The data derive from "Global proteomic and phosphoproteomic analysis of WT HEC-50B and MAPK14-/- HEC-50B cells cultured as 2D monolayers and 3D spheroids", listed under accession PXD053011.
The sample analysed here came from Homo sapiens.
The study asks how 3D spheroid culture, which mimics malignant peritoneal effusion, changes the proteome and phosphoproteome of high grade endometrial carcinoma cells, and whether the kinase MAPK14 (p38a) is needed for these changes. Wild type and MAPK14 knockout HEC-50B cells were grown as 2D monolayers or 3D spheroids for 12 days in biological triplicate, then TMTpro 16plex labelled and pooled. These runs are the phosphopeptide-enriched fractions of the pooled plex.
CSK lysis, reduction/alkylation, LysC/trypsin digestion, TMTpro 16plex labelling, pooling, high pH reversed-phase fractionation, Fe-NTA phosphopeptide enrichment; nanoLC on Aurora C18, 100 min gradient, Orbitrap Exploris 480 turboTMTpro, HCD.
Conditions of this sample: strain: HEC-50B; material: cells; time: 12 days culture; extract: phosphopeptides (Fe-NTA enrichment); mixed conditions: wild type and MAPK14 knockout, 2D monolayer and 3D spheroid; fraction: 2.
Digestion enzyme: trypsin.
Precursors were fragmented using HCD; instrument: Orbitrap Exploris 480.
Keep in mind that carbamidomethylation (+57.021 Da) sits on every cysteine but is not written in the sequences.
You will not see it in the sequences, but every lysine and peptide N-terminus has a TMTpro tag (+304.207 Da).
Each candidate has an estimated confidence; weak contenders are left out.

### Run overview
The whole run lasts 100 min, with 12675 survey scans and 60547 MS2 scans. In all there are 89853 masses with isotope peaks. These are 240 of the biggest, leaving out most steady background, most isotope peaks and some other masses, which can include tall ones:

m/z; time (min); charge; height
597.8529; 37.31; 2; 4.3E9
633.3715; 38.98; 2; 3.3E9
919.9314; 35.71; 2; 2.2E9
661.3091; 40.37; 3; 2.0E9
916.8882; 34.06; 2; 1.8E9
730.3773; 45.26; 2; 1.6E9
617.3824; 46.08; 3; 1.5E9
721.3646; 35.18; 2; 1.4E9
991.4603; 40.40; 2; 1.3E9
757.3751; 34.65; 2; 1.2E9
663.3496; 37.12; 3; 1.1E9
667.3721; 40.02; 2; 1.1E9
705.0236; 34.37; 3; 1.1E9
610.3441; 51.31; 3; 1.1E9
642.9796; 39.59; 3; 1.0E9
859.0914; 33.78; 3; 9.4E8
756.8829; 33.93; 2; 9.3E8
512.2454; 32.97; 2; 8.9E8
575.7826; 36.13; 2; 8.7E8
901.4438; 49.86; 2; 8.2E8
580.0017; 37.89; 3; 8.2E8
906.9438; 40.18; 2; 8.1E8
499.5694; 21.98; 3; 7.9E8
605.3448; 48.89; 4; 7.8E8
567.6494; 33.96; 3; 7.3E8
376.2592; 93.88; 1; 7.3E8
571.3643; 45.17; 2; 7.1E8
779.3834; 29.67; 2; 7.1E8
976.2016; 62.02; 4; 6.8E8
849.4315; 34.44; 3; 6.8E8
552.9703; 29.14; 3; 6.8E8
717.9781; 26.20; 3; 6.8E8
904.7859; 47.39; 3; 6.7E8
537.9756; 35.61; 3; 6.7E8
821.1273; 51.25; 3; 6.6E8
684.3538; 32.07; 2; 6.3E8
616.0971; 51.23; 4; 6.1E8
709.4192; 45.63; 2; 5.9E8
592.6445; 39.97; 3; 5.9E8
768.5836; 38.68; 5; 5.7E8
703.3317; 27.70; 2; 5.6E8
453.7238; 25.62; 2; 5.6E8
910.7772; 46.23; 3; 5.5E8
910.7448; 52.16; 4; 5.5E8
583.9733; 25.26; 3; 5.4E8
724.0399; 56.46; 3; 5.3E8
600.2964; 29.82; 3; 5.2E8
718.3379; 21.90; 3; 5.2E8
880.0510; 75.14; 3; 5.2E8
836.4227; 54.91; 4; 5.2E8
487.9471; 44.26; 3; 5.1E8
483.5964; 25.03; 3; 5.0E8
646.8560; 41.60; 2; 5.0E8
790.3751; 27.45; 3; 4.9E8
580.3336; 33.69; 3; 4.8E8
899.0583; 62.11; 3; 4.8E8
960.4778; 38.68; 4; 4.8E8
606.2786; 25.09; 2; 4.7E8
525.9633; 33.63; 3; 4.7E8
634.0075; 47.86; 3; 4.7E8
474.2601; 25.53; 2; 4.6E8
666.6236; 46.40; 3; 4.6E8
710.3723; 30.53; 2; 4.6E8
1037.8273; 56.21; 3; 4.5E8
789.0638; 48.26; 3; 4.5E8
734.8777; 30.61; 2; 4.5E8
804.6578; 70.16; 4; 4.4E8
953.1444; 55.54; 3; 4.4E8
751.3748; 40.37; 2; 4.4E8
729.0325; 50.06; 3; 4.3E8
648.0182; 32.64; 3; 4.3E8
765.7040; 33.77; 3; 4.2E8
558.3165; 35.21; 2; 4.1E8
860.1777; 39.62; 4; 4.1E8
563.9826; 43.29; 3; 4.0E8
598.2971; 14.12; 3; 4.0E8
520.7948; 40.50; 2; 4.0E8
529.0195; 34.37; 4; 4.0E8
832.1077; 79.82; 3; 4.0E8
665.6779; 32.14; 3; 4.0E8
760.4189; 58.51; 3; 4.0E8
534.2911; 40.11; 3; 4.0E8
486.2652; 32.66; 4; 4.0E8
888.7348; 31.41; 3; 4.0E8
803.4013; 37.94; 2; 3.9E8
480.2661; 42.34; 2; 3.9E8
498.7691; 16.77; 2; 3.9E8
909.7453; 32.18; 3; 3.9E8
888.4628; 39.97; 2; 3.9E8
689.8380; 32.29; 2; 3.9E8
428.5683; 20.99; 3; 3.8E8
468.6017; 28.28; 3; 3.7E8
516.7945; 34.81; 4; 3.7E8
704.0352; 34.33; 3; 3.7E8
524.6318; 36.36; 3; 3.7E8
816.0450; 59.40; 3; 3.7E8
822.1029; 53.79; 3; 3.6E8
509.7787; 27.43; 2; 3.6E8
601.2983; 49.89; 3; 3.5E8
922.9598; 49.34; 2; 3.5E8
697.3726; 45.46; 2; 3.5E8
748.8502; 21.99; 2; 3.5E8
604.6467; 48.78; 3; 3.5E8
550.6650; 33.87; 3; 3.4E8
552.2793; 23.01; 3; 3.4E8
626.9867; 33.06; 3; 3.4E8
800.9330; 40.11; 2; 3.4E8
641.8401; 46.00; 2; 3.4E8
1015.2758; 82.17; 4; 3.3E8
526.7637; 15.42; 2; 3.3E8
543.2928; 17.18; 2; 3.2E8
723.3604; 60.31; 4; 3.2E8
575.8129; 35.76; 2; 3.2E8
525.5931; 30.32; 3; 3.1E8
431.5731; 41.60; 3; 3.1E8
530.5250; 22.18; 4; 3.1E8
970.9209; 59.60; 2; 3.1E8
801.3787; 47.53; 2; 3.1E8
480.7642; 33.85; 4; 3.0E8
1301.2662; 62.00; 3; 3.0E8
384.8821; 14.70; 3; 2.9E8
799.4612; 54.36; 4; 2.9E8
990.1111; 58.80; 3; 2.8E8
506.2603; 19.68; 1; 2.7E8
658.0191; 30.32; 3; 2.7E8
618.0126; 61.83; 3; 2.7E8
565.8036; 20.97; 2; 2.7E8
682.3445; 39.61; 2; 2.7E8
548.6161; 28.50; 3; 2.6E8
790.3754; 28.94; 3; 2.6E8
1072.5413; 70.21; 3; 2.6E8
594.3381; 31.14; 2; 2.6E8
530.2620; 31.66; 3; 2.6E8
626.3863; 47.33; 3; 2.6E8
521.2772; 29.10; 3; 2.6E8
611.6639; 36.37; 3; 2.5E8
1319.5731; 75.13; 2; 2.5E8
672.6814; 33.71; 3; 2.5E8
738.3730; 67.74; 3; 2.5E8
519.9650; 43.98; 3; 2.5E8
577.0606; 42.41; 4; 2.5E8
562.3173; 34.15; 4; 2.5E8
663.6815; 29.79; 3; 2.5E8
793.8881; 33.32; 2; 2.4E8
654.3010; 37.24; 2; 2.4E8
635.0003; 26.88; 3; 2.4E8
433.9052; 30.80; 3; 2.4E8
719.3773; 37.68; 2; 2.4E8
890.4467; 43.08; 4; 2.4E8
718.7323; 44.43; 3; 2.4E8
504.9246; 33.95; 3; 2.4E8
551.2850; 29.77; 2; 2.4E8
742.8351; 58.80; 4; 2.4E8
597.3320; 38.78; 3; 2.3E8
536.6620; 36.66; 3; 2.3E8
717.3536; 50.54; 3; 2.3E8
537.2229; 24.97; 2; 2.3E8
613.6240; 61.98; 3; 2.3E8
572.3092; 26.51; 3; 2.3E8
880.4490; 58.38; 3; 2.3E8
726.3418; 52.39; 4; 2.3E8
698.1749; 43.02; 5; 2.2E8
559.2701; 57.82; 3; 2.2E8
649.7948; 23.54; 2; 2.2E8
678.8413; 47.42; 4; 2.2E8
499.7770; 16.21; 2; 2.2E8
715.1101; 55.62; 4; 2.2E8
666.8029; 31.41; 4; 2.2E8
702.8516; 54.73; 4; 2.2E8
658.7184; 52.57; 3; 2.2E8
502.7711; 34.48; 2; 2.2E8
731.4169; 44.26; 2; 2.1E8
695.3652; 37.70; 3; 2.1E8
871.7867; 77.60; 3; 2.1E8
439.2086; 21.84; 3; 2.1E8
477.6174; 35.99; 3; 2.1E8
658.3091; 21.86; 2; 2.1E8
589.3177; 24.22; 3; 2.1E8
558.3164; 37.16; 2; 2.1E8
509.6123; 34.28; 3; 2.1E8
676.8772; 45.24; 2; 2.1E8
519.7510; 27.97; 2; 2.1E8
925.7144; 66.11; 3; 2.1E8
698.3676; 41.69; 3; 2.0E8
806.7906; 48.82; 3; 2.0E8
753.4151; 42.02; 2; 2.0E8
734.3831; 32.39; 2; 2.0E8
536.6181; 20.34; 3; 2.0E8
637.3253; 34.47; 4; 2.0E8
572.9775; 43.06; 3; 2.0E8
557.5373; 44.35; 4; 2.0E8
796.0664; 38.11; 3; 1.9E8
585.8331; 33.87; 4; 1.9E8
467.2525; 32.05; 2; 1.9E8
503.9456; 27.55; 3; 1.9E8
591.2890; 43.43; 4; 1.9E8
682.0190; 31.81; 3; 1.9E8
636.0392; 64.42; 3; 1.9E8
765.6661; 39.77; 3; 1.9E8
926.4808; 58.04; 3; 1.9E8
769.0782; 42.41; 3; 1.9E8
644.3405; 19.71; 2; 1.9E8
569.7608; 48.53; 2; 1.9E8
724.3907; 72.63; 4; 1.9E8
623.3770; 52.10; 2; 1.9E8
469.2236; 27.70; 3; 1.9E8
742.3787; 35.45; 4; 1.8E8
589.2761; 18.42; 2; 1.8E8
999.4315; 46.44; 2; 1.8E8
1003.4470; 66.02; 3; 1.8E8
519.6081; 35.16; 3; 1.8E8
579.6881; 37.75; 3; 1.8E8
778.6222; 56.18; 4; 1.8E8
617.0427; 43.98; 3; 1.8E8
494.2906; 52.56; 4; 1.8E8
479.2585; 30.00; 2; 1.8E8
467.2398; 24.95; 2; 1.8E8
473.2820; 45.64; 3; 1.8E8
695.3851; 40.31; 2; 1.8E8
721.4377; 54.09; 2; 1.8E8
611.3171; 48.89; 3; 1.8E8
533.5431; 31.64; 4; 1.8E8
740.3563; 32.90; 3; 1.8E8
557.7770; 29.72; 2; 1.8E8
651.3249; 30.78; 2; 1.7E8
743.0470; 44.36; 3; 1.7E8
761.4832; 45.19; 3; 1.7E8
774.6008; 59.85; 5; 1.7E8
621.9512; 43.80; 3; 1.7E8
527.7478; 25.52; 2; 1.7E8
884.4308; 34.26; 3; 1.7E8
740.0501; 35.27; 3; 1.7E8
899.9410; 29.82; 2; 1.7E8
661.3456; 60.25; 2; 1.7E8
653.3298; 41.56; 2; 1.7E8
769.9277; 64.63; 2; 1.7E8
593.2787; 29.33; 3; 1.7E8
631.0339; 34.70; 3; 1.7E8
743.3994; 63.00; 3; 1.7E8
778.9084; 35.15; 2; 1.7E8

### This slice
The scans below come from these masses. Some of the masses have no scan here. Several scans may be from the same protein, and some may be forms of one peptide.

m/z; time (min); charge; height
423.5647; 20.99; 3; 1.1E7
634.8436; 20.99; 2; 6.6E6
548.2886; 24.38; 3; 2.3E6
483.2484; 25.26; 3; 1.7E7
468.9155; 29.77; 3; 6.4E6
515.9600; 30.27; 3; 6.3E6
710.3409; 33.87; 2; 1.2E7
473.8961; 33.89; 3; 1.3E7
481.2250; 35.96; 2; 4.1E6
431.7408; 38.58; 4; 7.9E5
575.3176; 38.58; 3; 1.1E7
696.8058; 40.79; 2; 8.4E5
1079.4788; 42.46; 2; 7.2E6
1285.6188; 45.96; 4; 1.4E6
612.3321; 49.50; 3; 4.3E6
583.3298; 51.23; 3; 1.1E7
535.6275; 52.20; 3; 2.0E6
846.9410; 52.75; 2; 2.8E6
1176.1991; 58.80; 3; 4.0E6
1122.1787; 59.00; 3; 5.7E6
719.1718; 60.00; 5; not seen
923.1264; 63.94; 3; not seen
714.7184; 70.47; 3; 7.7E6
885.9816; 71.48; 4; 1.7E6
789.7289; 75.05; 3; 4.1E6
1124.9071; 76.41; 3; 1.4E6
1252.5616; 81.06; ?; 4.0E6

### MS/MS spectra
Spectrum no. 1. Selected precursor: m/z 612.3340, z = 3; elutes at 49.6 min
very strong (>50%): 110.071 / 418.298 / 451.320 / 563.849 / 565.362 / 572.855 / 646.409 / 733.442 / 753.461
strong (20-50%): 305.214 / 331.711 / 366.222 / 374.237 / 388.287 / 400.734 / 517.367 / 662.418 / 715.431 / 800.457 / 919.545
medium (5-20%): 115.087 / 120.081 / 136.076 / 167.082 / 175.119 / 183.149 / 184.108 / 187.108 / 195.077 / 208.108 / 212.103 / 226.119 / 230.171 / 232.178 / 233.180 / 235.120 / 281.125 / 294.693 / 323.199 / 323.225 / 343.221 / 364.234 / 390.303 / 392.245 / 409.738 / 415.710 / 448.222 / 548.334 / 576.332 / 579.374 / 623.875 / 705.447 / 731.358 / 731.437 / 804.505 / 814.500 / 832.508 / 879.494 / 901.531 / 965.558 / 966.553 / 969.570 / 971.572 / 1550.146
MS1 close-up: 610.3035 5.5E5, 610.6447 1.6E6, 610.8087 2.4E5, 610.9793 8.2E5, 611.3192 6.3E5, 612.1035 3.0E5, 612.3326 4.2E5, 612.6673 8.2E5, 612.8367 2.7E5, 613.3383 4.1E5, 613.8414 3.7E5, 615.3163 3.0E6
Likeliest peptide: LVESVSSS(ph)PNK [almost certain, 98%]
From: Inorganic pyrophosphatase 2, mitochondrial (PPA2, Q9H2U2)
Annotation: 184.108 is internal PN-CO; 187.108 is internal SV; 212.103 is internal PN; 305.214 is tag ion; 323.199 is y3-NH3++; 331.711 is y3++; 366.222 is y4-H3PO4++; 390.303 is a1; 409.738 is y5-H3PO4++; 418.298 is b1; 451.320 is y1; 517.367 is b2; 548.334 is y2-NH3; 565.362 is y2; 646.409 is b3; 662.418 is y3; 705.447 is a4; 715.431 is b4-H2O; 731.437 is y4-H3PO4; 733.442 is b4; 814.500 is b5-H2O; 832.508 is b5; 901.531 is b6-H2O; 919.545 is b6

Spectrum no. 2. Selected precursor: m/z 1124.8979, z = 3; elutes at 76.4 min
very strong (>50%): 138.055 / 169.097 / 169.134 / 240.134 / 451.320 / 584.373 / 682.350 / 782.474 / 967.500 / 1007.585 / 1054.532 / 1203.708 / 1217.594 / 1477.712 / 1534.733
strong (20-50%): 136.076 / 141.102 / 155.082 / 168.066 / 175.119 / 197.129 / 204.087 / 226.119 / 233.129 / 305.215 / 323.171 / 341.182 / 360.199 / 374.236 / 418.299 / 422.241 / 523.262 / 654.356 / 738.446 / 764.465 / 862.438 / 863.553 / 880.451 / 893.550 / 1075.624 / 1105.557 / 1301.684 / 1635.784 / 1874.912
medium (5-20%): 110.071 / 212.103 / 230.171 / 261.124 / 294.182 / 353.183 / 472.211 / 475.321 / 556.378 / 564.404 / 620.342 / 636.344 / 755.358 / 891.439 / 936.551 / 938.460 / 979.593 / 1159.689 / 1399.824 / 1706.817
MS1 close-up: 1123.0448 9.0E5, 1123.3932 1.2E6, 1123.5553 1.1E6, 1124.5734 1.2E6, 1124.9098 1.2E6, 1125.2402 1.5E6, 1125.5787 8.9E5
Likeliest peptide: S(ph)PLPTPGAPVPVPAATGPYYSPYALYGQR picked at isotope +1 [highly likely, 90%]
From: Zinc finger protein 503 (ZNF503, Q96F45)
Annotation: 136.076 is immonium Y; 141.102 is internal AP-CO; 155.082 is internal PG; 169.097 is internal AP; 169.134 is internal PV-CO; 175.119 is y1; 197.129 is internal PV; 226.119 is internal PGA; 233.129 is internal PY-CO; 240.134 is internal PAA; 261.124 is internal PY; 294.182 is internal PVP; 305.215 is tag ion; 323.171 is internal PGAP; 341.182 is internal PAAT; 353.183 is internal PTPG; 360.199 is y3; 422.241 is internal PGAPV; 472.211 is b1; 523.262 is y4; 584.373 is b3-H3PO4; 636.344 is y5; 654.356 is a3; 682.350 is b3; 782.474 is b5-H3PO4; 862.438 is b5-H2O; 880.451 is b5; 936.551 is b7-H3PO4; 967.500 is y8; 1007.585 is b8-H3PO4; 1054.532 is y9; 1105.557 is b8; 1203.708 is b10-H3PO4; 1217.594 is y10; 1301.684 is b10; 1399.824 is b12-H3PO4; 1477.712 is y12; 1534.733 is y13; 1635.784 is y14; 1706.817 is y15; 1874.912 is y17

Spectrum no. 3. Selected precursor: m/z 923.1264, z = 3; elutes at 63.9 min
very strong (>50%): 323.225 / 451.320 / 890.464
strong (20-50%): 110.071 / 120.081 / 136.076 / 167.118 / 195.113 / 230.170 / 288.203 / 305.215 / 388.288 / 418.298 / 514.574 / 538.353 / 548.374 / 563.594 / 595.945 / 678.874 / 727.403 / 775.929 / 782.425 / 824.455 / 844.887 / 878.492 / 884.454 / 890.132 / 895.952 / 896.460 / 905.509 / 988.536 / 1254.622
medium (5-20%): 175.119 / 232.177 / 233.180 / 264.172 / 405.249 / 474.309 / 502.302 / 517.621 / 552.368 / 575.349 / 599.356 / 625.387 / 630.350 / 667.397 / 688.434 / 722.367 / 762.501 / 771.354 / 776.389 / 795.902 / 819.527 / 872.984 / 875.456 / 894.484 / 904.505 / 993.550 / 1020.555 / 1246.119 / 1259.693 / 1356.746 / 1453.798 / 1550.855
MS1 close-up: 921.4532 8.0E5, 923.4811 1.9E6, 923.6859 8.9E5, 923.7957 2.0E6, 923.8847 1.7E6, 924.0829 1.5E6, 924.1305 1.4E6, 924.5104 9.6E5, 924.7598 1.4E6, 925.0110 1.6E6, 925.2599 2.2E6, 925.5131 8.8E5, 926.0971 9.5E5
Likeliest peptide: LSSLGEEMREDGLS(ph)PNESK picked at isotope +1 [about even, 60%] or LS(ph)SLGEEMREDGLSPNESK picked at isotope +1 [less likely, 15%] or LSS(ph)LGEEMREDGLSPNESK picked at isotope +1 [less likely, 10%]
Positional isomers that this scan does not fully resolve.
From: S100P-binding protein (S100PBP, Q96BU1)
Annotation, taking the likeliest candidate: 305.215 is tag ion; 418.298 is b1; 451.320 is y1; 538.353 is y2; 667.397 is y3; 776.389 is b11++; 795.902 is b12-H2O++; 878.492 is y5; 890.132 is precursor-H3PO4+++; 890.464 is precursor-H3PO4+++ iso1; 895.952 is b14-H3PO4++; 896.460 is b14-H3PO4++ iso1; 1020.555 is b7

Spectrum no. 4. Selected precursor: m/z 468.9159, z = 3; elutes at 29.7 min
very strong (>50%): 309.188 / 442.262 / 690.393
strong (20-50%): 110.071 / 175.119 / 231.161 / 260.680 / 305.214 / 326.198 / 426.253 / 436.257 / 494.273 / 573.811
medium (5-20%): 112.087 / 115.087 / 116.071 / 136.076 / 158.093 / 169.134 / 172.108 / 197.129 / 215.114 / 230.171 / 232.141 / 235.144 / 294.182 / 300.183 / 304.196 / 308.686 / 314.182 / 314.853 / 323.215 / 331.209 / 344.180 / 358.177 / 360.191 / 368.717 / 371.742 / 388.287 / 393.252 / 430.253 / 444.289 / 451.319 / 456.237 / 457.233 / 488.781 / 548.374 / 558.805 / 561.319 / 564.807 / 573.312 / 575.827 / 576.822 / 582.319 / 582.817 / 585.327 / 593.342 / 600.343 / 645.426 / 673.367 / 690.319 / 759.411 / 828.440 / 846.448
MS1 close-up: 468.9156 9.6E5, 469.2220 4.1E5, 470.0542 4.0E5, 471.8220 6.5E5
Likeliest peptide: RSS(ph)PVYVGR [highly likely, 95%] or RS(ph)SPVYVGR [less likely, 5%]
Positional isomers that this scan does not fully resolve.
From: Protein-glutamine gamma-glutamyltransferase 2 (TGM2, P21980)
Annotation, taking the likeliest candidate: 112.087 is immonium R-NH3; 136.076 is immonium Y; 158.093 is y1-NH3; 169.134 is internal PV-CO; 175.119 is y1; 197.129 is internal PV; 215.114 is y2-NH3; 231.161 is b1++; 232.141 is y2; 305.214 is tag ion; 309.188 is b3-H3PO4++; 314.182 is y3-NH3; 331.209 is y3; 358.177 is b3++; 360.191 is internal PVY; 436.257 is precursor-H3PO4+++; 456.237 is b5++; 488.781 is b6-H3PO4++; 494.273 is y4; 593.342 is y5; 673.367 is y6-NH3; 690.393 is y6; 759.411 is y7-H3PO4; 846.448 is y8-H3PO4

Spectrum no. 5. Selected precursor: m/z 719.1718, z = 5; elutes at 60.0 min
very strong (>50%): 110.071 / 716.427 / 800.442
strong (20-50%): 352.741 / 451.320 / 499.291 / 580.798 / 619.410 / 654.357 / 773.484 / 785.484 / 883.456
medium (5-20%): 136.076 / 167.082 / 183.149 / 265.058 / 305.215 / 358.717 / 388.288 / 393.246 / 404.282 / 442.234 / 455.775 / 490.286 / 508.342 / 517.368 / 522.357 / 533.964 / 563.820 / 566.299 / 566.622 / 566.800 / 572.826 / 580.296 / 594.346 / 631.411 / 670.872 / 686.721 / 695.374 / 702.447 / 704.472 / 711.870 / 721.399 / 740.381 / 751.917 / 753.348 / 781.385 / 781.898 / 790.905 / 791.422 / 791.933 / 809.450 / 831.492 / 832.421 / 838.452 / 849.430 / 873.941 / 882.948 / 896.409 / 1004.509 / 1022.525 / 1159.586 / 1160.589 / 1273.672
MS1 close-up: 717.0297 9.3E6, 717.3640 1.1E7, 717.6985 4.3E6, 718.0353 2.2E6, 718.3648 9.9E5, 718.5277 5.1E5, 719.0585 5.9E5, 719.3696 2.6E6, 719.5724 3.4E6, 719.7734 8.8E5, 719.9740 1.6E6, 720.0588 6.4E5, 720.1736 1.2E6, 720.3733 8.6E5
Likeliest peptide: VINAAHSFYNGTTTLPISDEDRT(ph)PRK [highly likely, 90%] or VINAAHSFYNGTTTLPIS(ph)DEDRTPRK [less likely, 5%]
Positional isomers that this scan does not fully resolve.
From: GMP synthase [glutamine-hydrolyzing] (GMPS, P49915)
Annotation, taking the likeliest candidate: 110.071 is immonium H; 136.076 is immonium Y; 305.215 is tag ion; 352.741 is y3++; 404.282 is b1; 451.320 is y1; 455.775 is b6++; 490.286 is b7-H2O++; 499.291 is b7++; 517.368 is b2; 563.820 is b8-H2O++; 566.622 is y11+++; 572.826 is b8++; 594.346 is y7-H3PO4++; 631.411 is b3; 654.357 is b9++; 695.374 is y9-H3PO4++; 702.447 is b4; 704.472 is y3; 751.917 is y10-H3PO4++; 773.484 is b5; 781.898 is b12-NH3++; 800.442 is y11-H3PO4++; 832.421 is b13-NH3++; 849.430 is y11++; 882.948 is b14-NH3++; 883.456 is b14-NH3++ iso1

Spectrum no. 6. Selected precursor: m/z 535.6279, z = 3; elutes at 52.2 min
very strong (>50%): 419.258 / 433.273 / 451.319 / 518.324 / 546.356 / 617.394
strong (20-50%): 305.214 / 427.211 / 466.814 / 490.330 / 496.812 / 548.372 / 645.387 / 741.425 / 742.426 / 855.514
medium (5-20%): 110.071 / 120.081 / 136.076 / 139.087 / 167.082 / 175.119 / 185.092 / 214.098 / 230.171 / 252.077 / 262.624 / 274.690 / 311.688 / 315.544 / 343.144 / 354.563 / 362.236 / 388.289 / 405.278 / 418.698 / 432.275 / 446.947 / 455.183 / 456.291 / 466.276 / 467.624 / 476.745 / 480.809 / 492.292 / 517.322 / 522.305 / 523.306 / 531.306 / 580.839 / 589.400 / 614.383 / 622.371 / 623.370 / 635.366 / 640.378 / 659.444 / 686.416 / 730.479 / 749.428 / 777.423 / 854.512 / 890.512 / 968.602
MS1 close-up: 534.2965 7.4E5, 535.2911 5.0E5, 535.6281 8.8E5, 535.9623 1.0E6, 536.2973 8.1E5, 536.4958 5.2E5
Likeliest peptide: NVVCLS(ph)PK [almost certain, 99%]
From: 60S ribosomal export protein NMD3 (NMD3, Q96D46)
Annotation: 274.690 is y2++; 305.214 is tag ion; 419.258 is b1; 451.319 is y1; 490.330 is a2; 518.324 is b2; 548.372 is y2; 589.400 is a3; 617.394 is b3; 730.479 is y4-H3PO4; 749.428 is a4; 777.423 is b4; 890.512 is b5

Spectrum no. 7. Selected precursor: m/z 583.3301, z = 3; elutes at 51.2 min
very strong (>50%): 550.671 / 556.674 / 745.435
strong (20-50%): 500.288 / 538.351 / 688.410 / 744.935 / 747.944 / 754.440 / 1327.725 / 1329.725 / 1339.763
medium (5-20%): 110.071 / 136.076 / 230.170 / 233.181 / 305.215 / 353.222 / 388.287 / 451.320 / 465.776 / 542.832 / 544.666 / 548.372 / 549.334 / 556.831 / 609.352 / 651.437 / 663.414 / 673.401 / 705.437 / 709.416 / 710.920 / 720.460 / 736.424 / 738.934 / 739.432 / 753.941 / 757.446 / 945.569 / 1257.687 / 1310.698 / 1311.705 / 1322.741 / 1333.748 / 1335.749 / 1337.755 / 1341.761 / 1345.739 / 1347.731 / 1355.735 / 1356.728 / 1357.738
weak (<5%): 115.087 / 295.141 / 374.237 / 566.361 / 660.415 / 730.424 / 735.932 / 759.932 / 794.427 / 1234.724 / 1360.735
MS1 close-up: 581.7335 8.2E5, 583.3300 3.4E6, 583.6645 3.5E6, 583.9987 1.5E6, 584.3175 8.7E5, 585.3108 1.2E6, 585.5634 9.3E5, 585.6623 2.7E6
Likeliest peptide: PFRPQS(ph)LSK [almost certain, 98%]
From: Uncharacterized protein FLJ45252 (Q6ZSR9)
Annotation: 305.215 is tag ion; 353.222 is b3++; 451.320 is y1; 465.776 is b5++; 500.288 is b6-H3PO4++; 538.351 is y2; 549.334 is b2; 550.671 is precursor-H3PO4+++; 556.831 is b7-H3PO4++; 651.437 is y3; 688.410 is b3-NH3; 705.437 is b3; 720.460 is y4-H3PO4; 945.569 is y6-H3PO4

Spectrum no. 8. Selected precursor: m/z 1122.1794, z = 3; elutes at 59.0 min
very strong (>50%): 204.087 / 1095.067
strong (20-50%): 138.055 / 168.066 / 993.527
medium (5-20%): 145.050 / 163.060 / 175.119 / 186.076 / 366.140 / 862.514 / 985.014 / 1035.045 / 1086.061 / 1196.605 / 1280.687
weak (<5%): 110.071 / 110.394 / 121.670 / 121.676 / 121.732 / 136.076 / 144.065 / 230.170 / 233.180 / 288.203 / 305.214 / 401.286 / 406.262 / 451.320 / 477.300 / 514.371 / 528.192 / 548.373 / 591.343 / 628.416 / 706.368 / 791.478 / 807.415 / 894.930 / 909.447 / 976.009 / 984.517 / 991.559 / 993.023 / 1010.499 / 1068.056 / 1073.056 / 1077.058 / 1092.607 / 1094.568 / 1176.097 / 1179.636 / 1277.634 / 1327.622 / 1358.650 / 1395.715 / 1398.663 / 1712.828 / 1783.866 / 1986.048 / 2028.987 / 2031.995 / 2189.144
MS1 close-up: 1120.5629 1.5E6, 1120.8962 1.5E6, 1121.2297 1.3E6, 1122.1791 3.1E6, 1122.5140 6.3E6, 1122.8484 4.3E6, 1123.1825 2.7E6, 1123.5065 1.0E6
Likeliest peptide: TAN(HexNAc2Hex6)DTSTEAYNLLLR [highly likely, 90%]
From: Laminin subunit gamma-1 (LAMC1, P11047)
Annotation: 136.076 is immonium Y; 138.055 is oxonium HexNAc fragment; 144.065 is oxonium HexNAc fragment; 168.066 is oxonium HexNAc-2H2O; 175.119 is y1; 186.076 is oxonium HexNAc-H2O; 204.087 is oxonium HexNAc; 288.203 is y2; 305.214 is tag ion; 366.140 is oxonium HexHexNAc; 401.286 is y3; 406.262 is b1; 477.300 is b2; 514.371 is y4; 528.192 is oxonium Hex2HexNAc; 591.343 is b3; 628.416 is y5; 706.368 is b4; 791.478 is y6; 807.415 is b5; 862.514 is y7; 991.559 is y8; 993.527 is Y0++; 1092.607 is y9; 1095.067 is Y1++; 1179.636 is y10; 1196.605 is Y2++; 1277.634 is Y3++; 1280.687 is y11; 1358.650 is b10; 1395.715 is y12; 1986.048 is Y0; 2189.144 is Y1

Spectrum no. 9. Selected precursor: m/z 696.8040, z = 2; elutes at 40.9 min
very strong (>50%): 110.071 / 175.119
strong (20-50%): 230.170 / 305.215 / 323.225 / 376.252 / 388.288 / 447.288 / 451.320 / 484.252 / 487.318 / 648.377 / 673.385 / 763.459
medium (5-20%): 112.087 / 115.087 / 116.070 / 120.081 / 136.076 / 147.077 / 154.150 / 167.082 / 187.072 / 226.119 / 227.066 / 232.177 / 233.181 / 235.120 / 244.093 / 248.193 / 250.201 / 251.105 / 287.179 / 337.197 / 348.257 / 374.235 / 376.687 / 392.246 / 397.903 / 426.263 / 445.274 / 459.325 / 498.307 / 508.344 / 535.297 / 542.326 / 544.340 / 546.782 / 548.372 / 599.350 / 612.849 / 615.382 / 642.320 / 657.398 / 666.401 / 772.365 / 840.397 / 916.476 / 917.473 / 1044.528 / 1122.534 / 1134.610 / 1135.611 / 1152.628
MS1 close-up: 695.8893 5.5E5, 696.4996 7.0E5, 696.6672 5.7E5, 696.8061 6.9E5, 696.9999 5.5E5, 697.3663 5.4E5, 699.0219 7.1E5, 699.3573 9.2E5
Likeliest peptide: no peptide assigned

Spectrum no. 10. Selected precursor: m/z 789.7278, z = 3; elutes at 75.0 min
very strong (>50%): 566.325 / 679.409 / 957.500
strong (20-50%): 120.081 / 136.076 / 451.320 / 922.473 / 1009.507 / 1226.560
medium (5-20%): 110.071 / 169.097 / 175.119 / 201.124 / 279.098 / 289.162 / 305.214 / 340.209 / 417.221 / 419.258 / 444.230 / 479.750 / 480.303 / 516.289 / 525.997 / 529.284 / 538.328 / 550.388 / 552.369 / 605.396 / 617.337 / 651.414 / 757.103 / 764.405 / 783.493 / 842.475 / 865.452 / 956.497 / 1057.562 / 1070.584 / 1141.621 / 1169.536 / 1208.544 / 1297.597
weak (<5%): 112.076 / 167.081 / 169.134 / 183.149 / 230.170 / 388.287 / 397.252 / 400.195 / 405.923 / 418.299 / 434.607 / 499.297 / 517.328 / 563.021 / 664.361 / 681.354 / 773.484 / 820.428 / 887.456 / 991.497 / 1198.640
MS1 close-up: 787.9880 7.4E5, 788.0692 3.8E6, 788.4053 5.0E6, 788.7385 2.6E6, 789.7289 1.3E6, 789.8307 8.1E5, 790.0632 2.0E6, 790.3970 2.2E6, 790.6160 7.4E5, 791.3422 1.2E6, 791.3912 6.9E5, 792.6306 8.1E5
Likeliest peptide: NFLYDIAGCSGTFTVQNR [almost certain, 99%]
From: GMP synthase [glutamine-hydrolyzing] (GMPS, P49915)
Annotation: 120.081 is immonium F; 136.076 is immonium Y; 175.119 is y1; 201.124 is internal TV; 279.098 is internal YD; 289.162 is y2; 305.214 is tag ion; 400.195 is y3-NH3; 417.221 is y3; 419.258 is b1; 516.289 is y4; 538.328 is a2; 566.325 is b2; 617.337 is y5; 651.414 is a3; 679.409 is b3; 764.405 is y6; 842.475 is b4; 865.452 is y7; 922.473 is y8; 957.500 is b5; 991.497 is y9-H2O; 1009.507 is y9; 1070.584 is b6; 1141.621 is b7; 1169.536 is y10; 1198.640 is b8; 1208.544 is y11-H2O; 1226.560 is y11; 1297.597 is y12

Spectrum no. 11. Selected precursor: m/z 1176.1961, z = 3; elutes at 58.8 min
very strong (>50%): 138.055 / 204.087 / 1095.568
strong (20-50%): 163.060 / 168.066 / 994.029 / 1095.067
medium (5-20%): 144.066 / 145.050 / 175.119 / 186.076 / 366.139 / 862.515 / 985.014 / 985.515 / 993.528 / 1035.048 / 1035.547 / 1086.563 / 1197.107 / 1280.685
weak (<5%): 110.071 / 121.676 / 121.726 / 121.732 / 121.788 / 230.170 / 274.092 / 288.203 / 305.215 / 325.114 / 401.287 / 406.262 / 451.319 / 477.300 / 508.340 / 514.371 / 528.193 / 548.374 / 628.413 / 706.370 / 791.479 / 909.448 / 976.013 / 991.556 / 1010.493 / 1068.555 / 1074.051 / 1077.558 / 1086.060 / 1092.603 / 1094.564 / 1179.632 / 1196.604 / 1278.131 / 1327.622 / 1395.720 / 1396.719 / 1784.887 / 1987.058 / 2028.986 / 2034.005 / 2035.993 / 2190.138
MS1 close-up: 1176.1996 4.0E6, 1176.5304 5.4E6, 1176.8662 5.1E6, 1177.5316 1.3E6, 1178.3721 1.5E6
Likeliest peptide: TAN(HexNAc2Hex7)DTSTEAYNLLLR [highly likely, 90%]
From: Laminin subunit gamma-1 (LAMC1, P11047)
Annotation: 138.055 is oxonium HexNAc fragment; 144.066 is oxonium HexNAc fragment; 168.066 is oxonium HexNAc-2H2O; 175.119 is y1; 186.076 is oxonium HexNAc-H2O; 204.087 is oxonium HexNAc; 288.203 is y2; 305.215 is tag ion; 366.139 is oxonium HexHexNAc; 401.287 is y3; 406.262 is b1; 477.300 is b2; 514.371 is y4; 528.193 is oxonium Hex2HexNAc; 628.413 is y5; 706.370 is b4; 791.479 is y6; 862.515 is y7; 991.556 is y8; 993.528 is Y0++; 994.029 is Y0++ iso1; 1092.603 is y9; 1095.067 is Y1++; 1095.568 is Y1++ iso1; 1179.632 is y10; 1196.604 is Y2++; 1280.685 is y11; 1395.720 is y12; 1396.719 is y12 iso1

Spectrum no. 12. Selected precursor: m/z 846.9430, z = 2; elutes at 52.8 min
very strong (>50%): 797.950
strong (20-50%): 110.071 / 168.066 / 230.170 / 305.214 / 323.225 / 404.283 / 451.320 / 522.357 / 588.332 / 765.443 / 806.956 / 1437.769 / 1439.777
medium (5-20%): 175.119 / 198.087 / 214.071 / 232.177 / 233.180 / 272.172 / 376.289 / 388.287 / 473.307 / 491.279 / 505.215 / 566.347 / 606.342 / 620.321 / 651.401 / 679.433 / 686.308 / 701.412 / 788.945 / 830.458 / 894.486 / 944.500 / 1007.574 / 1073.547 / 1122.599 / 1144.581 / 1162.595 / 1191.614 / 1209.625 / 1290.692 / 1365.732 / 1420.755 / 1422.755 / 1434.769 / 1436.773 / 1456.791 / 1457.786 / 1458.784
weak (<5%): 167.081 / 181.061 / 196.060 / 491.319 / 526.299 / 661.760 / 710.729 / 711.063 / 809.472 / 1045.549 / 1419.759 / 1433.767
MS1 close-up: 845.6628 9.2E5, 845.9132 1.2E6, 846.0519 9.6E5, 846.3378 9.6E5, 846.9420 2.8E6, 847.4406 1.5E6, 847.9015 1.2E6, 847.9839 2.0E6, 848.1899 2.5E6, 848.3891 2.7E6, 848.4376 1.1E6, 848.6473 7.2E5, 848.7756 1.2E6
Likeliest peptide: VS(ph)DLENEAK [almost certain, 99%]
From: Laminin subunit gamma-1 (LAMC1, P11047)
Annotation: 305.214 is tag ion; 376.289 is a1; 404.283 is b1; 451.320 is y1; 473.307 is b2-H3PO4; 522.357 is y2; 588.332 is b3-H3PO4; 651.401 is y3; 686.308 is b3; 701.412 is b4-H3PO4; 765.443 is y4; 797.950 is precursor-H3PO4++; 830.458 is b5-H3PO4; 894.486 is y5; 944.500 is b6-H3PO4; 1007.574 is y6; 1073.547 is b7-H3PO4; 1122.599 is y7; 1144.581 is b8-H3PO4; 1191.614 is y8-H3PO4

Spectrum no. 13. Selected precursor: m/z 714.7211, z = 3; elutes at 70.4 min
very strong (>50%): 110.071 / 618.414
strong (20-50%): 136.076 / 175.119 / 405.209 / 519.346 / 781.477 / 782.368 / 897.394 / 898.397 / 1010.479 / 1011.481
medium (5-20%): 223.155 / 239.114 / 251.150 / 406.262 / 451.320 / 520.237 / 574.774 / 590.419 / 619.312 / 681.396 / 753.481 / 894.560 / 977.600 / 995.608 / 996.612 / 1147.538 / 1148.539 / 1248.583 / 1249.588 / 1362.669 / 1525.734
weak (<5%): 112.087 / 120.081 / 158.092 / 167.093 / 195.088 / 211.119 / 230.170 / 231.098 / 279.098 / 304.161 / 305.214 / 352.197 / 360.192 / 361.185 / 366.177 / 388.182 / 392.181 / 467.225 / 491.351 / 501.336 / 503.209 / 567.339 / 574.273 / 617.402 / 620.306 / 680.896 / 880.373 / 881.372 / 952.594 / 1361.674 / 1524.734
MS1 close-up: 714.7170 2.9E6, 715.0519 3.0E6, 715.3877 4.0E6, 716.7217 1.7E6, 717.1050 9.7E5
Likeliest peptide: TLVYLTHLDYVDTER [almost certain, 99%]
From: Exportin-1 (XPO1, O14980)
Annotation: 110.071 is immonium H; 112.087 is immonium R-NH3; 136.076 is immonium Y; 158.092 is y1-NH3; 175.119 is y1; 211.119 is internal TH-CO; 223.155 is internal HL-CO; 231.098 is internal TE; 239.114 is internal TH; 251.150 is internal HL; 279.098 is internal DY; 304.161 is y2; 305.214 is tag ion; 352.197 is internal LTH; 366.177 is internal HLD; 388.182 is y3-NH3; 392.181 is internal LDY; 405.209 is y3; 406.262 is b1; 467.225 is internal THLD; 491.351 is a2; 501.336 is b2-H2O; 503.209 is y4-NH3; 519.346 is b2; 520.237 is y4; 574.273 is y9++; 590.419 is a3; 618.414 is b3; 680.896 is b9++; 753.481 is a4; 781.477 is b4; 782.368 is y6; 880.373 is y7-NH3; 881.372 is y7-NH3 iso1; 894.560 is b5; 897.394 is y7; 898.397 is y7 iso1; 977.600 is b6-H2O; 995.608 is b6; 996.612 is b6 iso1; 1010.479 is y8; 1147.538 is y9; 1248.583 is y10; 1361.674 is y11; 1524.734 is y12

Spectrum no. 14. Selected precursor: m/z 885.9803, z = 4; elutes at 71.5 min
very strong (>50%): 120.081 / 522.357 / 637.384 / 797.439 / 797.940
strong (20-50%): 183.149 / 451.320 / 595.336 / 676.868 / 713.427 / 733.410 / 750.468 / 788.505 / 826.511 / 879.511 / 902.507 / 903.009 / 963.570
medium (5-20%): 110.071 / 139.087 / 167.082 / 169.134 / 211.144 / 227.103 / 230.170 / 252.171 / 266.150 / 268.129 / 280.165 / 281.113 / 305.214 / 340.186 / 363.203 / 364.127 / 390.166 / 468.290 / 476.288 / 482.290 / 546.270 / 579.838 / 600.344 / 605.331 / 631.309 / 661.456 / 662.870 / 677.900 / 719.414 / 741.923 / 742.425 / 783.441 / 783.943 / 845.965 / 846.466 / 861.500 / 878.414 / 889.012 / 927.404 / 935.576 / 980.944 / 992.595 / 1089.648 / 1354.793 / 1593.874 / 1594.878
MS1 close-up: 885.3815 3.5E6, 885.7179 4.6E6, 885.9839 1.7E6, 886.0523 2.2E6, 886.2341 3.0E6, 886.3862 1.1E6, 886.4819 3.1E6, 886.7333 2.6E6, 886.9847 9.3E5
Likeliest peptide: TGHILHPEYLQPLPSTPVS(ph)PIELDAK [almost certain, 98%]
From: Zinc finger protein 503 (ZNF503, Q96F45)
Annotation: 110.071 is immonium H; 183.149 is internal PL-CO; 211.144 is internal PL; 227.103 is internal PE; 305.214 is tag ion; 340.186 is internal PIE; 364.127 is internal PVS(ph); 390.166 is internal PEY; 451.320 is y1; 482.290 is b6++; 522.357 is y2; 579.838 is y8-H3PO4++; 595.336 is b8++; 600.344 is b3; 631.309 is internal PEYLQ; 637.384 is y3; 676.868 is b9++; 677.900 is y10-H3PO4++; 713.427 is b4; 733.410 is b10++; 750.468 is y4; 797.439 is b11++; 797.940 is b11++ iso1; 826.511 is b5; 845.965 is b12++; 846.466 is b12++ iso1; 879.511 is y5; 902.507 is b13++; 903.009 is b13++ iso1; 935.576 is a6; 963.570 is b6; 992.595 is y6; 1089.648 is y7; 1354.793 is y10-H3PO4; 1593.874 is b11; 1594.878 is b11 iso1

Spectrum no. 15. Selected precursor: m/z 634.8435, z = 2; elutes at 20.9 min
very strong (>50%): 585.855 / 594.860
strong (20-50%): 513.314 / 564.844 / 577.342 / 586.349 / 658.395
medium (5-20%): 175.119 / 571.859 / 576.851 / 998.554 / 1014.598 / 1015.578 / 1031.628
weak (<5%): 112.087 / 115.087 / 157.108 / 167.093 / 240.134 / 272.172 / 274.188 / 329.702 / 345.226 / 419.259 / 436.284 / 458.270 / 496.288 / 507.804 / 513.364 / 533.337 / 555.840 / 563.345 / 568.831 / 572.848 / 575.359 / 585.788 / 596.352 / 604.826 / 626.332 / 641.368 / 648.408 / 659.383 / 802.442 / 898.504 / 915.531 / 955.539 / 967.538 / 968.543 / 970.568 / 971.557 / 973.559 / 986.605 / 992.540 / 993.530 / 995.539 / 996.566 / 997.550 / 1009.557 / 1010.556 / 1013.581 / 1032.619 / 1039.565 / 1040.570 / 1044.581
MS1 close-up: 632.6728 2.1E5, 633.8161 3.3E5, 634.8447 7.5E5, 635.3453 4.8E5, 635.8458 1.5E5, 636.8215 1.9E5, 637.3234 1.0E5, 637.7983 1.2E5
Likeliest peptide: NRT(ph)PAAVR [almost certain, 99%]
From: Acidic leucine-rich nuclear phosphoprotein 32 family member B (ANP32B, Q92688)
Annotation: 112.087 is immonium R-NH3; 157.108 is y1-H2O; 175.119 is y1; 240.134 is internal PAA; 274.188 is y2; 345.226 is y3; 419.259 is b1; 496.288 is y5-NH3; 513.314 is y5; 575.359 is b2; 585.855 is precursor-H3PO4++; 596.352 is y6-H3PO4; 626.332 is precursor-NH3++; 658.395 is b3-H3PO4

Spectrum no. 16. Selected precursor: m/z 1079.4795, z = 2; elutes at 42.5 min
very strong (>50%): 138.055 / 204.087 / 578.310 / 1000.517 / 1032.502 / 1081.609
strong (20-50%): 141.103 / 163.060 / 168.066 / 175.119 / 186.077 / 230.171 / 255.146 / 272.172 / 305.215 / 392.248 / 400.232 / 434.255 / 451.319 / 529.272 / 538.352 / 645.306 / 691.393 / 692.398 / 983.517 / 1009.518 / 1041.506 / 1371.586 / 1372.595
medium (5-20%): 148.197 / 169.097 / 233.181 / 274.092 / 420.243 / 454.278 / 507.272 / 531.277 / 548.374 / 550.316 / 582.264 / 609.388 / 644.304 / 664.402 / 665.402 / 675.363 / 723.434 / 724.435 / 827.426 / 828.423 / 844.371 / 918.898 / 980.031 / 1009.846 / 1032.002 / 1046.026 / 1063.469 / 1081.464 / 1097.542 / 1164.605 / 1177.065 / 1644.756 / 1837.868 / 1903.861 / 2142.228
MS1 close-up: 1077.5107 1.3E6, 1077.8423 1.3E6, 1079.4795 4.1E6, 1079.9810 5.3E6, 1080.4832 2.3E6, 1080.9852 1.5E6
Likeliest peptide: DSAIPVES(ph)DTDDEGAPR [more likely than not, 75%] or DSAIPVESDT(ph)DDEGAPR [less likely, 20%]
Positional isomers that this scan does not fully resolve.
From: 60S ribosomal export protein NMD3 (NMD3, Q96D46)
Annotation, taking the likeliest candidate: 175.119 is y1; 255.146 is y2-NH3; 272.172 is y2; 305.215 is tag ion; 392.248 is a1; 400.232 is y4; 420.243 is b1; 507.272 is b2; 529.272 is y5; 550.316 is a3; 578.310 is b3; 644.304 is y6; 691.393 is b4

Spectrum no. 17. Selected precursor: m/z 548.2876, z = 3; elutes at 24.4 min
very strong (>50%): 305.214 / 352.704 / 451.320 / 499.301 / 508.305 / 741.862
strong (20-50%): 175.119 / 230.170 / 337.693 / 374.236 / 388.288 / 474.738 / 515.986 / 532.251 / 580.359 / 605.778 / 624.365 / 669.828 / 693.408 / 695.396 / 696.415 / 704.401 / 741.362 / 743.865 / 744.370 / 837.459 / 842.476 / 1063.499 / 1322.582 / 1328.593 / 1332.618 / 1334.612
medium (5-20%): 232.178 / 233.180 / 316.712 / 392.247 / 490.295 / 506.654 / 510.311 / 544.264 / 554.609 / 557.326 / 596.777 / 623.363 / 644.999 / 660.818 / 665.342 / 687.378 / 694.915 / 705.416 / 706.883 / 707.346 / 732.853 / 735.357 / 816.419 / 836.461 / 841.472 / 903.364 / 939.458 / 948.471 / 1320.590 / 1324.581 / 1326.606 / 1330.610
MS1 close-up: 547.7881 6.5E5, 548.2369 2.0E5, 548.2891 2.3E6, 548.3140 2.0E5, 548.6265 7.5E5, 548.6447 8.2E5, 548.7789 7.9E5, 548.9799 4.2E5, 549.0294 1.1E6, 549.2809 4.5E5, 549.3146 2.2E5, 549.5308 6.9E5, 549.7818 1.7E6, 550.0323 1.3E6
Likeliest peptide: RGADEDDEK [highly likely, 95%]
From: Spliceosome associated factor 3, U4/U6 recycling protein (SART3, Q15020)
Annotation: 305.214 is tag ion; 352.704 is b4++; 451.320 is y1; 474.738 is b6++; 532.251 is b7++; 580.359 is y2; 596.777 is b8++; 687.378 is b4-NH3; 695.396 is y3; 704.401 is b4; 816.419 is b5-NH3; 939.458 is y5; 948.471 is b6; 1063.499 is b7

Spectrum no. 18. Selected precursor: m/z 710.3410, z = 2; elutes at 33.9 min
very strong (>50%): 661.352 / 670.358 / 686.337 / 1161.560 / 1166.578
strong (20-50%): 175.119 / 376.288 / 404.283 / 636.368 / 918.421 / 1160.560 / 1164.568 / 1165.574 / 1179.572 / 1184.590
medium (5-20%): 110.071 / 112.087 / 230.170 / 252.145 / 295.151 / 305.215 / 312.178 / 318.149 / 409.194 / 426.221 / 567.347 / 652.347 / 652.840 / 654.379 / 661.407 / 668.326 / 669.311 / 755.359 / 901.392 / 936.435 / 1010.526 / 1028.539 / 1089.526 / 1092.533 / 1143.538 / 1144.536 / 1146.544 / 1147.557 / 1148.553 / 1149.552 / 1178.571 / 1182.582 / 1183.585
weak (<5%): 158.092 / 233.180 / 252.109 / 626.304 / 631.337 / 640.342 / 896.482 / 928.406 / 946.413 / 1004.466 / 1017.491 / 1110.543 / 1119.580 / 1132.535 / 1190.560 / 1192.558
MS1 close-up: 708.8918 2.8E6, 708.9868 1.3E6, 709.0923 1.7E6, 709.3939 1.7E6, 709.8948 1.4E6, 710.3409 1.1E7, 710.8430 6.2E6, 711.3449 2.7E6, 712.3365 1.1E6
Likeliest peptide: VYS(ph)PYNHR [almost certain, 99%]
From: E3 ubiquitin-protein ligase Topors (TOPORS, Q9NS56)
Annotation: 110.071 is immonium H; 112.087 is immonium R-NH3; 158.092 is y1-NH3; 175.119 is y1; 252.109 is internal NH; 305.215 is tag ion; 312.178 is y2; 376.288 is a1; 404.283 is b1; 409.194 is y3-NH3; 426.221 is y3; 567.347 is b2; 636.368 is b3-H3PO4; 661.352 is precursor-H3PO4++; 669.311 is y5-NH3; 686.337 is y5; 755.359 is y6-H3PO4; 896.482 is b5-H3PO4; 918.421 is y7-H3PO4; 1010.526 is b6-H3PO4

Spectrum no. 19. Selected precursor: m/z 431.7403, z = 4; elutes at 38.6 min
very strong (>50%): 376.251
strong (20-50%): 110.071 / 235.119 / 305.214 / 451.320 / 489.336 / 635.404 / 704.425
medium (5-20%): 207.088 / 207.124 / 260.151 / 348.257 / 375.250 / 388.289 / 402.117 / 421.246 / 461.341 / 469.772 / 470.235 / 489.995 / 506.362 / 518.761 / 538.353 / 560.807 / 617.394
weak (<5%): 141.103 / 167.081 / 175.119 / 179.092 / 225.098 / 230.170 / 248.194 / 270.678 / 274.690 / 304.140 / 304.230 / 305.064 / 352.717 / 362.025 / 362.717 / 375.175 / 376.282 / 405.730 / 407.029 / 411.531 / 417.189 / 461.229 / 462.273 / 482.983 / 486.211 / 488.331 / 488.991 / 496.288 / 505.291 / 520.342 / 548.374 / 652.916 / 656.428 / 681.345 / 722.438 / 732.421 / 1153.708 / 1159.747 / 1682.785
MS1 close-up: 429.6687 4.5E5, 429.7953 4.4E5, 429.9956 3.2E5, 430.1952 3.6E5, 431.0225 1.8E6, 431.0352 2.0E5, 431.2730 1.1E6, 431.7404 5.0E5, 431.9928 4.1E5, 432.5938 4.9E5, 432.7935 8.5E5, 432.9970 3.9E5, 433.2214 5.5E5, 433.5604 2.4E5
Likeliest peptide: ALQAPHS(ph)PSK [almost certain, 99%]
From: Pre-B-cell leukemia transcription factor-interacting protein 1 (PBXIP1, Q96AQ6)
Annotation: 110.071 is immonium H; 207.124 is internal PH-CO; 235.119 is internal PH; 305.064 is internal HS(ph); 305.214 is tag ion; 348.257 is a1; 352.717 is y4-H3PO4++; 376.251 is b1; 402.117 is internal PHS(ph); 421.246 is y5-H3PO4++; 451.320 is y1; 461.229 is y5-H2O++; 461.341 is a2; 469.772 is y6-H3PO4++; 470.235 is y5++; 489.336 is b2; 496.288 is b7-H3PO4++; 505.291 is y7-H3PO4++; 518.761 is y6++; 520.342 is y2-H2O; 538.353 is y2; 617.394 is b3; 635.404 is y3; 704.425 is y4-H3PO4

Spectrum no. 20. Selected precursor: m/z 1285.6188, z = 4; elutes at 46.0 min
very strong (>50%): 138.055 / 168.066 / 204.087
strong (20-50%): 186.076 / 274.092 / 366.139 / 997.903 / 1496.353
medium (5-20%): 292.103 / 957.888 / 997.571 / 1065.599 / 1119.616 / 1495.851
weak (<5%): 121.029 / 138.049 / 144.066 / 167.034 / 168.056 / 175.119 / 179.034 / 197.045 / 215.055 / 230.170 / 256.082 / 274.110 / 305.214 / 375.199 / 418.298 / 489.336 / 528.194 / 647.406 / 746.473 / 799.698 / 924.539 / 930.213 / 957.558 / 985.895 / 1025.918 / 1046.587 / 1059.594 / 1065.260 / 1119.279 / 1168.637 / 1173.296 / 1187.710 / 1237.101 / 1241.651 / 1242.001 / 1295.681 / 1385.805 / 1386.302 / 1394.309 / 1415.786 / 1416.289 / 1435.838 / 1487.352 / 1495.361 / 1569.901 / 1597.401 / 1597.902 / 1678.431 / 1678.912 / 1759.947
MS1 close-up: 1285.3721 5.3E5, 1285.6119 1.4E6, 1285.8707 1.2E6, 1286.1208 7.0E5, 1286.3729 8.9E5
Likeliest peptide: IASAVQKNATSTKAEAER with an N-glycan of about 2352 Da, composition not settled [highly likely, 90%]
From: Laminin subunit gamma-1 (LAMC1, P11047)
Annotation: 138.055 is oxonium HexNAc fragment; 144.066 is oxonium HexNAc fragment; 168.066 is oxonium HexNAc-2H2O; 175.119 is y1; 186.076 is oxonium HexNAc-H2O; 204.087 is oxonium HexNAc; 274.092 is oxonium NeuAc-H2O; 292.103 is oxonium NeuAc; 305.214 is tag ion; 366.139 is oxonium HexHexNAc; 375.199 is y3; 418.298 is b1; 489.336 is b2; 528.194 is oxonium Hex2HexNAc; 647.406 is b4; 746.473 is b5; 997.571 is Y1+++; 997.903 is Y1+++ iso1; 1065.260 is Y2+++; 1065.599 is Y2+++ iso1; 1119.279 is Y3+++; 1119.616 is Y3+++ iso1; 1173.296 is Y4+++; 1394.309 is Y0++; 1495.851 is Y1++; 1496.353 is Y1++ iso1; 1597.401 is Y2++; 1597.902 is Y2++ iso1; 1678.431 is Y3++

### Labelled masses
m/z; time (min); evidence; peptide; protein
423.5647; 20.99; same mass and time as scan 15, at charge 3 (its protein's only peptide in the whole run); NRT(ph)PAAVR; ANP32B (rests on one peptide)
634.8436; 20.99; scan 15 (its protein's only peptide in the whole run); NRT(ph)PAAVR; ANP32B (rests on one peptide)
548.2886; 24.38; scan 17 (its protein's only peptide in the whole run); RGADEDDEK; SART3 (rests on one peptide)
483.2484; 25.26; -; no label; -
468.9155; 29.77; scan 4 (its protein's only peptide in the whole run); RSS(ph)PVYVGR (site uncertain); TGM2 (rests on one peptide)
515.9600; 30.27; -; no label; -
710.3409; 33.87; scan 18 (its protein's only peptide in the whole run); VYS(ph)PYNHR; TOPORS (rests on one peptide)
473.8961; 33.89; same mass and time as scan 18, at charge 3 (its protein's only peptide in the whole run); VYS(ph)PYNHR; TOPORS (rests on one peptide)
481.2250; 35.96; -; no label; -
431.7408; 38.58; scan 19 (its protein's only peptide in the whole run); ALQAPHS(ph)PSK; PBXIP1 (rests on one peptide)
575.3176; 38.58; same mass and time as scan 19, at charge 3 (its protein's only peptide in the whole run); ALQAPHS(ph)PSK; PBXIP1 (rests on one peptide)
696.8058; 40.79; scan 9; no label; -
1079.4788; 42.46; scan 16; DSAIPVES(ph)DTDDEGAPR (site uncertain); NMD3
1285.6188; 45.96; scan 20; IASAVQKNATSTKAEAER plus an N-glycan near 2352 Da; its composition is open; LAMC1
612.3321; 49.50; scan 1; LVESVSSS(ph)PNK; PPA2
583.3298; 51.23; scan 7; PFRPQS(ph)LSK; Uncharacterized protein FLJ45252 (Q6ZSR9)
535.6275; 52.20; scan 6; NVVCLS(ph)PK; NMD3
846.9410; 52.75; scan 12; VS(ph)DLENEAK; LAMC1
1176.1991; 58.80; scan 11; TAN(HexNAc2Hex7)DTSTEAYNLLLR; LAMC1
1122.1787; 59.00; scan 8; TAN(HexNAc2Hex6)DTSTEAYNLLLR; LAMC1
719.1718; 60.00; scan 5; VINAAHSFYNGTTTLPISDEDRT(ph)PRK (site uncertain); GMPS
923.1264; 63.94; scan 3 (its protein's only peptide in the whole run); LSSLGEEMREDGLS(ph)PNESK picked at isotope +1 (site uncertain); S100PBP (rests on one peptide)
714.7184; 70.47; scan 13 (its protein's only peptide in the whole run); TLVYLTHLDYVDTER; XPO1 (rests on one peptide)
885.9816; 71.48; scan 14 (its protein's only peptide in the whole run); TGHILHPEYLQPLPSTPVS(ph)PIELDAK; ZNF503 (rests on one peptide)
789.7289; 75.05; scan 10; NFLYDIAGCSGTFTVQNR; GMPS
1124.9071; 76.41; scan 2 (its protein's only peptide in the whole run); S(ph)PLPTPGAPVPVPAATGPYYSPYALYGQR picked at isotope +1; ZNF503 (rests on one peptide)
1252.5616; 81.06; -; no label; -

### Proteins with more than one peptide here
- Scans 2 and 14: 2 peptides of Zinc finger protein 503 (ZNF503, Q96F45). These scans cover residues 84-109 and 608-636 of its 646 residues.
- Scans 5 and 10: 2 peptides of GMP synthase [glutamine-hydrolyzing] (GMPS, P49915). These scans cover residues 205-222 and 296-321 of its 693 residues.
- Scans 6 and 16: 2 peptides of 60S ribosomal export protein NMD3 (NMD3, Q96D46). These scans cover residues 253-260 and 461-477 of its 503 residues.
- Scans 8, 11, 12 and 20: 3 peptides of Laminin subunit gamma-1 (LAMC1, P11047). These scans cover residues 1203-1217, 1432-1449 and 1558-1566 of its 1609 residues.